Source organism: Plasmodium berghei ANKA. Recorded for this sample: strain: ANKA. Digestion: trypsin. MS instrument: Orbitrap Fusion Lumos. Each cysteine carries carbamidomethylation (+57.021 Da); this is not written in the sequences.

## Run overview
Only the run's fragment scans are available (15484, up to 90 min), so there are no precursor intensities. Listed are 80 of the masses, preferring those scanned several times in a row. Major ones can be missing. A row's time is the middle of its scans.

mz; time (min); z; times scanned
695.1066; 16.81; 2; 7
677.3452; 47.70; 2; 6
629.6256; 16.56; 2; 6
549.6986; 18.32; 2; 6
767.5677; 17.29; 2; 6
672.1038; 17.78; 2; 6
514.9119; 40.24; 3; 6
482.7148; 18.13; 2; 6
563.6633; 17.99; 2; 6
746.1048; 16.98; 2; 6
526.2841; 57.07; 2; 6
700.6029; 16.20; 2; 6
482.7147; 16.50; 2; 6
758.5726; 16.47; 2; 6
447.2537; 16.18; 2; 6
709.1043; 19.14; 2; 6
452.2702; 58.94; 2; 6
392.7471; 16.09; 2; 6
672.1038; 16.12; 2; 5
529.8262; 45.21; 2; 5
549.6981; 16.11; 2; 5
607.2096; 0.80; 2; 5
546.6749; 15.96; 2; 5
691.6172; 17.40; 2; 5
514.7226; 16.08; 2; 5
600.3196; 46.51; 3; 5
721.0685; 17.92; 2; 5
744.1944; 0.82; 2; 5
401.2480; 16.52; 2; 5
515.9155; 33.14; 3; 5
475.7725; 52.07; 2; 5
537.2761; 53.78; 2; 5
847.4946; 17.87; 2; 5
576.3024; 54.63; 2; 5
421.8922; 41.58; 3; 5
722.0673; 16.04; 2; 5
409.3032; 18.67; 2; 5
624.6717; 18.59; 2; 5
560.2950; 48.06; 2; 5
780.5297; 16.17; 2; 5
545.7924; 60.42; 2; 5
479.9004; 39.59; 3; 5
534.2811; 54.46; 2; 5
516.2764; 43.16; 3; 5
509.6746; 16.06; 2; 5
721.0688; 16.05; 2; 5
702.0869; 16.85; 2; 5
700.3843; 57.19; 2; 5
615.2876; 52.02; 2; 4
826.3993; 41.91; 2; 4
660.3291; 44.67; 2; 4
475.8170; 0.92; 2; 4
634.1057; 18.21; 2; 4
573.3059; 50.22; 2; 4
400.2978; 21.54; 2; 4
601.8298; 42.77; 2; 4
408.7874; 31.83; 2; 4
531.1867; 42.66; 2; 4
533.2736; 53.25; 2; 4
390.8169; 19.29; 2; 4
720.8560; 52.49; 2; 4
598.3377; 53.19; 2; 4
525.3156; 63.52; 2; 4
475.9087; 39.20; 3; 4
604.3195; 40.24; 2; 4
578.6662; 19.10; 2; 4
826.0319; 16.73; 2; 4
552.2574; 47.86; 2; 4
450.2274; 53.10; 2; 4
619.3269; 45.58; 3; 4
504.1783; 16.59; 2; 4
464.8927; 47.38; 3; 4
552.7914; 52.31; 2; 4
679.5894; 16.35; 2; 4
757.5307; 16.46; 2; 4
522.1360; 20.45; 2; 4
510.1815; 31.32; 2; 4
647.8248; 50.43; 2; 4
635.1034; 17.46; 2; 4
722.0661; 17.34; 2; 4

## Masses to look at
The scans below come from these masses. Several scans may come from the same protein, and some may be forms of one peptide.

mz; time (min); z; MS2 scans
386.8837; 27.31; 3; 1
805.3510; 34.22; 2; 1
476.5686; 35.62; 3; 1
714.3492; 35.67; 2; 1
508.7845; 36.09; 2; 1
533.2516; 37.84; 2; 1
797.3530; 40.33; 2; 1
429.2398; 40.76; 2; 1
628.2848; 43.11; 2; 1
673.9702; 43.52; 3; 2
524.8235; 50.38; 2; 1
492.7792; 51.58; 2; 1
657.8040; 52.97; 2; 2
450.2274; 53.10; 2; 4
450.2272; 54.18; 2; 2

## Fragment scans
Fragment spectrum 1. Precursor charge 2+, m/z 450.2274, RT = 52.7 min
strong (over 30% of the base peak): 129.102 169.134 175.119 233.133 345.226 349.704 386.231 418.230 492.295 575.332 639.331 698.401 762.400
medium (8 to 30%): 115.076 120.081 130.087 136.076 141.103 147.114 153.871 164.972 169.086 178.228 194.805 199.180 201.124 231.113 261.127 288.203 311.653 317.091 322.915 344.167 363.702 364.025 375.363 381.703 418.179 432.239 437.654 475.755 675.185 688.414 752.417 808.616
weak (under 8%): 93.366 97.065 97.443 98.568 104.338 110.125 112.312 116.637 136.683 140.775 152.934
What each peak is: y(1) +R = 175.12; y(2) +L = 288.20; y(3) +G = 345.23; y(4) +F = 492.30; y(5) +M[Oxidation] = 639.33; y(6) +L = 752.42; b(2) +M[Oxidation]L = 261.13; y(5)-CH4SO = 575.33; y(5)-NH3++ = 311.65; y(6)-CH4SO = 688.41; b(3)-CH4SO = 344.17; a(2) = 233.13; parent-CH4SO++ = 418.23; immonium F = 120.08
Rank 1: M[Oxidation]LM[Oxidation]FGLR [secure, 99%]

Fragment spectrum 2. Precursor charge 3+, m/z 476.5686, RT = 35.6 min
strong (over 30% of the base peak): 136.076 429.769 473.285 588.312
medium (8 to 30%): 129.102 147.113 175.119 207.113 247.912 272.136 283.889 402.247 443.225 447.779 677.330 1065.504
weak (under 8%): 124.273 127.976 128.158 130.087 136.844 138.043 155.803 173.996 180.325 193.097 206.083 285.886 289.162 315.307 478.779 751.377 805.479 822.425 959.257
What each peak is: y(1) +R = 175.12; y(2) +N = 289.16; y(3) +L = 402.25; y(4) +A = 473.29; y(5) +D = 588.31; y(6) +Y = 751.38; y(9) +ENA = 1065.50; b(6) = 677.33; y(2)-NH3 = 272.14; a(2) = 207.11; KENA internal = 443.23; immonium Y = 136.08
Rank 1: AYKENAYDALNR [secure, 99%]

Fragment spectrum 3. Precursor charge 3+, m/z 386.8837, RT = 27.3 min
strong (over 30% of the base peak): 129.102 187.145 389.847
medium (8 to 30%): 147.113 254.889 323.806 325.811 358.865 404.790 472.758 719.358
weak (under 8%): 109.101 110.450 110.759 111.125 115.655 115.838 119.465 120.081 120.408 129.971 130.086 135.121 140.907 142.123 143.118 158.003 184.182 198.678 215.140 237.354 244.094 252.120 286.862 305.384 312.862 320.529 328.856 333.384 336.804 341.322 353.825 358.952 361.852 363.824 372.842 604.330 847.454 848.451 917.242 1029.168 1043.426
What each peak is: y(1) +K = 147.11; y(5) = 604.33; y(6) +D = 719.36; y(7) +K = 847.45; y(8)++ +P = 472.76; b(2) +TI = 215.14; y(1)-H2O = 129.10; y(1)-NH3 = 130.09; a(2) = 187.15; y(7) 13C = 848.45
Rank 1: TIPKDQDTLK [probable, 95%]

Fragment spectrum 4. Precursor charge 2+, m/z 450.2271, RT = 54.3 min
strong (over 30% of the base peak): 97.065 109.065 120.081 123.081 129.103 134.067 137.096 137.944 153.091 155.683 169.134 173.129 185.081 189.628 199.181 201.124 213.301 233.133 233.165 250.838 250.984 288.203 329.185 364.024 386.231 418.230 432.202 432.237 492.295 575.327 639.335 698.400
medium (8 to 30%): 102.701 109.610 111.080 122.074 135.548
Same precursor as scan 1, but 2 min later. Recurring here: that scan's y(2), y(4) and y(5).
What each peak is: y(2) +LR = 288.20; y(4) +FG = 492.30; y(5) +M[Oxidation] = 639.34; y(5)-CH4SO = 575.33; a(2) = 233.13; parent-CH4SO++ = 418.23; immonium F = 120.08
Rank 1: M[Oxidation]LM[Oxidation]FGLR [probable, 95%]

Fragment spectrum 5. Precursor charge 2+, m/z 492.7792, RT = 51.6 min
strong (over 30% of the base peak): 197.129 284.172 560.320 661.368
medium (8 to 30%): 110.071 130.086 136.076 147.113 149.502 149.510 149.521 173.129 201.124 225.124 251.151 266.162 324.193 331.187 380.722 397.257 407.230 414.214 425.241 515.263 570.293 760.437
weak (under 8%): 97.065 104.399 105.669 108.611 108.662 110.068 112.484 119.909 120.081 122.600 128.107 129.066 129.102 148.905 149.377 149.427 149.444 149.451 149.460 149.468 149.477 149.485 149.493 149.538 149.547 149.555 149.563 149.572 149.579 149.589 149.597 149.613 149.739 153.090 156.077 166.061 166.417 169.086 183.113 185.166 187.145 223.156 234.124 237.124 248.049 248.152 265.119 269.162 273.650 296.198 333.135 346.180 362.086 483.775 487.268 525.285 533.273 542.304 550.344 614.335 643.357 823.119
What each peak is: y(1) +K = 147.11; y(2) +H = 284.17; y(3) +I = 397.26; y(4) +Y = 560.32; y(5) +T = 661.37; y(5)++ = 331.19; y(6) +V = 760.44; y(6)++ = 380.72; b(2) +[Gln->pyro-Glu]-QI = 225.12; b(3) +V = 324.19; b(4) +T = 425.24; y(1)-H2O = 129.10; y(1)-NH3 = 130.09; y(2)-H2O = 266.16; y(5)-H2O = 643.36; b(4)-H2O = 407.23; b(5)-H2O = 570.29; a(2) = 197.13; a(3) = 296.20; parent-H2O++ = 483.78; VT-CO internal = 173.13; VT-H2O internal = 183.11; VT internal = 201.12; IH-CO internal = 223.16; TY-CO internal = 237.12; IH internal = 251.15; TY internal = 265.12; YIH internal = 414.21; TYIH internal = 515.26; immonium H = 110.07; immonium Y = 136.08
Rank 1: [Gln->pyro-Glu]-QIVTYIHK [secure, 99%]

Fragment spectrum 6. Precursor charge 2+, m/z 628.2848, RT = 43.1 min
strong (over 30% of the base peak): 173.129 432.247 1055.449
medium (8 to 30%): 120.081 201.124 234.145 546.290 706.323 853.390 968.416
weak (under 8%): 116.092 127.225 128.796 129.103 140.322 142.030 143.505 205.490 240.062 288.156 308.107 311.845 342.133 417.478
What each peak is: y(2) +SK = 234.15; y(4) +PT = 432.25; y(5) +N = 546.29; y(6) +C = 706.32; y(7) +F = 853.39; y(8) +D = 968.42; y(9) +S = 1055.45; b(2) +SL = 201.12; b(3) +S = 288.16; y(1)-H2O = 129.10; a(2) = 173.13; FC internal = 308.11; immonium F = 120.08
Rank 1: SLSDFCNPTSK [secure, 99%]

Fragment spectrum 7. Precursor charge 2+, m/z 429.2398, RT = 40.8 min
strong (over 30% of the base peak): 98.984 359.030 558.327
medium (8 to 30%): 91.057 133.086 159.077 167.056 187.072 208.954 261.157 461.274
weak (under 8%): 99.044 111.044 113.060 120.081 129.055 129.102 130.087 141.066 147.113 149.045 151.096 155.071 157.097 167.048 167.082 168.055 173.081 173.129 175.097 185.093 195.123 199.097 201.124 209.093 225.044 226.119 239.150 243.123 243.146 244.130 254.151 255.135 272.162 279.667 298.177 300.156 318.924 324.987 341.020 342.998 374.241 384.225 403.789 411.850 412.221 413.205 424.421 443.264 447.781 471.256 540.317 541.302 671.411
What each peak is: y(1) +K = 147.11; y(2) +N = 261.16; y(3) +I = 374.24; y(4) +S = 461.27; y(5) +P = 558.33; y(5)++ = 279.67; y(6) +I = 671.41; b(2) +DA = 187.07; b(3) +I = 300.16; y(1)-H2O = 129.10; y(1)-NH3 = 130.09; y(2)-H2O = 243.15; y(2)-NH3 = 244.13; y(4)-H2O = 443.26; y(5)-H2O = 540.32; y(5)-NH3 = 541.30; a(2) = 159.08; a(3) = 272.16; IPS internal = 298.18; PSIN internal = 412.22
Rank 1: DAIPSINK [secure, 99%]

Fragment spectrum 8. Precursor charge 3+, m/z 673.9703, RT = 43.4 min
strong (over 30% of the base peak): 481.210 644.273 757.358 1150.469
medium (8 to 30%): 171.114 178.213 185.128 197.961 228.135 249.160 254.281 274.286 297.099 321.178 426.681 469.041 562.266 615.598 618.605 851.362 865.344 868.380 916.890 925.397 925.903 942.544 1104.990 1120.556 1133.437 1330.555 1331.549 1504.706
What each peak is: y(3) +SSK = 321.18; y(4) +C = 481.21; y(5) +Y = 644.27; y(6) +L = 757.36; y(11) = 1330.56; y(14)++ +NYK = 868.38; y(15)++ +N = 925.40; b(2) +AV = 171.11; b(5) +NNY = 562.27; b(10) = 1150.47; y(15)-NH3++ = 916.89; b(10)-NH3 = 1133.44; y(15)++ 13C = 925.90; y(11) 13C = 1331.55
Rank 1: AVNNYKDDDDILYCSSK [secure, 99%]

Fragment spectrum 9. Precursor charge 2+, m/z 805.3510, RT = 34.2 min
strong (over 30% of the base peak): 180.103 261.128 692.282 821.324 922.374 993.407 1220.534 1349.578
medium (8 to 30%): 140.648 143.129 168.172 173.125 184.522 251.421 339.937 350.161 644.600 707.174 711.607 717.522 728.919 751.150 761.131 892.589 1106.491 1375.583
What each peak is: y(5) = 692.28; y(6) +E = 821.32; y(7) +T = 922.37; y(8) +A = 993.41; y(9) +L = 1106.49; y(10) +N = 1220.53; y(11) +E = 1349.58; b(2) +IM[Oxidation] = 261.13
Rank 1: IM[Oxidation]ENLATENDCQR [secure, 99%]

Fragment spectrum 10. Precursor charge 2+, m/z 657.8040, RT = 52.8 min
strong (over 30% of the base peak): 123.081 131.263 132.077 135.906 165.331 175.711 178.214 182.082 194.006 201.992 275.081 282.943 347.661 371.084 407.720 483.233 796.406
What each peak is: y(6) = 796.41; b(2) +NC = 275.08
Rank 1: NCMLFIQNM[Oxidation]K [uncertain, 60%]

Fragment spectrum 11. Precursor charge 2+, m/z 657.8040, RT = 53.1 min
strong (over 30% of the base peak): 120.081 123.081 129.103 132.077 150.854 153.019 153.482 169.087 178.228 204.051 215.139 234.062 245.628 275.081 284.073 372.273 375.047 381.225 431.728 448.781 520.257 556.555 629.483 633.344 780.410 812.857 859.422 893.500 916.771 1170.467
What each peak is: y(4) = 520.26; y(5) +I = 633.34; y(6) +F = 780.41; y(7) +L = 893.50; b(2) +NC = 275.08; y(1)-H2O = 129.10; b(7)-CH4SO = 859.42; immonium F = 120.08
Rank 1: NCM[Oxidation]LFIQNMK [secure, 99%]

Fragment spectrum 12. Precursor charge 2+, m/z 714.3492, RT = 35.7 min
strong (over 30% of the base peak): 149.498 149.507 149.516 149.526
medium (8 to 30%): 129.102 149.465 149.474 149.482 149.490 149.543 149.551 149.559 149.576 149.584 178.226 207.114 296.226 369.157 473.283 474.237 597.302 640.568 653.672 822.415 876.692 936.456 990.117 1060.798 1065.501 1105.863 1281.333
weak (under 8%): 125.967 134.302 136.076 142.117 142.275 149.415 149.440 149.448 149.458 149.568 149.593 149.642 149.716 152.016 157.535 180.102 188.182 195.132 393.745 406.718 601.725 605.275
What each peak is: y(4) = 473.28; y(7) +AYD = 822.42; y(8) +N = 936.46; y(9) +E = 1065.50; y(10)++ +K = 597.30; b(4)-H2O = 474.24; a(2) = 207.11; immonium Y = 136.08
Rank 1: AYKENAYDALNR [probable, 90%]

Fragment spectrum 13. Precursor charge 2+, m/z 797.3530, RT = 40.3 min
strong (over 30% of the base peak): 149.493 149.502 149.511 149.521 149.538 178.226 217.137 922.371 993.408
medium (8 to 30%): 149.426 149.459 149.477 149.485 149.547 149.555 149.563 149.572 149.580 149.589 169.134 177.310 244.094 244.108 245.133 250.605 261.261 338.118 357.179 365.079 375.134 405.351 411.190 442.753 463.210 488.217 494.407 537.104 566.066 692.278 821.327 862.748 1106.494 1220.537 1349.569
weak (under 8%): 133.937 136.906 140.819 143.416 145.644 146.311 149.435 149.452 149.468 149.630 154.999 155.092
Relative to scan 9, this peptide measures about 16.00 Da lighter. Shared peaks include scan 9's y(5), y(6), y(7), y(8), y(9), y(10) and y(11). Moved by the same mass: that scan's b(2) to 245.13.
What each peak is: y(3) +CQR = 463.21; y(5) +ND = 692.28; y(6) +E = 821.33; y(7) +T = 922.37; y(8) +A = 993.41; y(9) +L = 1106.49; y(10) +N = 1220.54; y(11) +E = 1349.57; b(2) +IM = 245.13; b(4) +EN = 488.22; a(2) = 217.14; ENL internal = 357.18; MEN internal = 375.13
Rank 1: IMENLATENDCQR [secure, 99%]

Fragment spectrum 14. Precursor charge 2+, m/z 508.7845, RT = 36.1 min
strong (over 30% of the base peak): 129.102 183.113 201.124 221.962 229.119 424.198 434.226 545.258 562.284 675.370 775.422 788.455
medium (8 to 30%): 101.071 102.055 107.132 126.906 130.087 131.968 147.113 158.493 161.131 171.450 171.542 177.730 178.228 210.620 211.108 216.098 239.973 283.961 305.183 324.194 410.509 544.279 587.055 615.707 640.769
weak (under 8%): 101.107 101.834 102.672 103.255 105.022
What each peak is: y(1) +K = 147.11; y(3) +GT = 305.18; y(4) +E = 434.23; y(5) +Q = 562.28; y(6) +I = 675.37; y(7) +I = 788.46; b(2) +EV = 229.12; y(1)-H2O = 129.10; y(1)-NH3 = 130.09; y(5)-H2O = 544.28; y(5)-NH3 = 545.26; b(2)-H2O = 211.11; b(3)-H2O = 324.19; a(1) = 102.06; a(2) = 201.12; immonium Q = 101.07; immonium K = 101.11
Rank 1: EVIIQEGTK [secure, 99%]

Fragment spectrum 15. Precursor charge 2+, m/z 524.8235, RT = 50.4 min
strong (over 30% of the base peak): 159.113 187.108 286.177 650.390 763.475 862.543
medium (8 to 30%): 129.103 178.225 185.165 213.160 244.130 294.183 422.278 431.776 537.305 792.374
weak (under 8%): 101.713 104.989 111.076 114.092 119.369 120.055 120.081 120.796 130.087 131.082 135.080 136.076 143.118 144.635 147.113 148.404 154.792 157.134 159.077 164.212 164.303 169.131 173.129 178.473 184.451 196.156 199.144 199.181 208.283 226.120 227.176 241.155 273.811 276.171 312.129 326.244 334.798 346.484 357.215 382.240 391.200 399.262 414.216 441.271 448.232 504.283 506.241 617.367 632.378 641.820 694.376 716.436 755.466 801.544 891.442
What each peak is: y(1) +K = 147.11; y(2) +F = 294.18; y(3) +K = 422.28; y(4) +D = 537.31; y(5) +L = 650.39; y(6) +I = 763.48; y(6)++ = 382.24; y(7) +V = 862.54; y(7)++ = 431.78; b(2) +SV = 187.11; b(3) +V = 286.18; b(4) +I = 399.26; b(7) +LDK = 755.47; y(1)-H2O = 129.10; y(1)-NH3 = 130.09; y(2)-H2O = 276.17; y(5)-H2O = 632.38; a(2) = 159.11; VI-CO internal = 185.17; VV internal = 199.14; IL-CO internal = 199.18; VI internal = 213.16; IL internal = 227.18; DK internal = 244.13; VIL internal = 326.24; LDK internal = 357.22; DKF internal = 391.20; VILD internal = 441.27; LDKF internal = 504.28; immonium F = 120.08
Rank 1: SVVILDKFK [secure, 99%]

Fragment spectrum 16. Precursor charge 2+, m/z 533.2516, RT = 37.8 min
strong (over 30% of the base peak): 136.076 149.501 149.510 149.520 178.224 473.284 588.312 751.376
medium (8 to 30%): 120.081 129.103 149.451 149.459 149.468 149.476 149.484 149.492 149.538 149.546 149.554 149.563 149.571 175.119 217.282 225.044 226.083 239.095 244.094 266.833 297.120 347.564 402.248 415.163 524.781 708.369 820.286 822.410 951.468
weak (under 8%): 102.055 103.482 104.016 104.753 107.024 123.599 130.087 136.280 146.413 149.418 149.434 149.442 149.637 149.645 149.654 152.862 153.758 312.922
Against scan 2, this peptide measures about 362.20 Da lighter. Shared peaks include that scan's y(1), y(3), y(4), y(5) and y(6).
What each peak is: y(1) +R = 175.12; y(3) +LN = 402.25; y(4) +A = 473.28; y(5) +D = 588.31; y(6) +Y = 751.38; y(7) +A = 822.41; b(2) +EN = 244.09; b(2)-H2O = 226.08; b(3)-H2O = 297.12; a(1) = 102.06; immonium Y = 136.08
Rank 1: ENAYDALNR [secure, 99%]

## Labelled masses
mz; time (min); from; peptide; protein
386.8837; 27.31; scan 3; TIPKDQDTLK; Glideosome-associated connector (A0A509APX7)
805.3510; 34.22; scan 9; IM[Oxidation]ENLATENDCQR; Glideosome-associated connector (A0A509APX7)
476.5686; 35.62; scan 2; AYKENAYDALNR; Glideosome-associated connector (A0A509APX7)
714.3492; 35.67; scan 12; AYKENAYDALNR; Glideosome-associated connector (A0A509APX7)
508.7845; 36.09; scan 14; EVIIQEGTK; Glideosome-associated connector (A0A509APX7)
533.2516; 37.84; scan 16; ENAYDALNR; Glideosome-associated connector (A0A509APX7)
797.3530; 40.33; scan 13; IMENLATENDCQR; Glideosome-associated connector (A0A509APX7)
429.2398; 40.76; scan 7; DAIPSINK; Glideosome-associated connector (A0A509APX7)
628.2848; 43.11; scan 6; SLSDFCNPTSK; Glideosome-associated connector (A0A509APX7)
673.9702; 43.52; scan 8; AVNNYKDDDDILYCSSK; Glideosome-associated connector (A0A509APX7)
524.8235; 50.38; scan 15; SVVILDKFK; Glideosome-associated connector (A0A509APX7)
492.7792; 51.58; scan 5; [Gln->pyro-Glu]-QIVTYIHK; Glideosome-associated connector (A0A509APX7)
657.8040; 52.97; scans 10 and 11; NCM[Oxidation]LFIQNMK; Glideosome-associated connector (A0A509APX7)
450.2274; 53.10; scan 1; M[Oxidation]LM[Oxidation]FGLR; Glideosome-associated connector (A0A509APX7)
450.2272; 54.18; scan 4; M[Oxidation]LM[Oxidation]FGLR; Glideosome-associated connector (A0A509APX7)

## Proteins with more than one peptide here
- Scans 1, 2, 3, 4, 5, 6, 7, 8, 9, 11, 12, 13, 14, 15 and 16: 12 peptides of Glideosome-associated connector (PBANKA_1137800, A0A509APX7). These scans cover residues 30-84, 120-139, 238-246, 548-569 and 758-765 of its 2605 residues. Scan 10 may belong here too.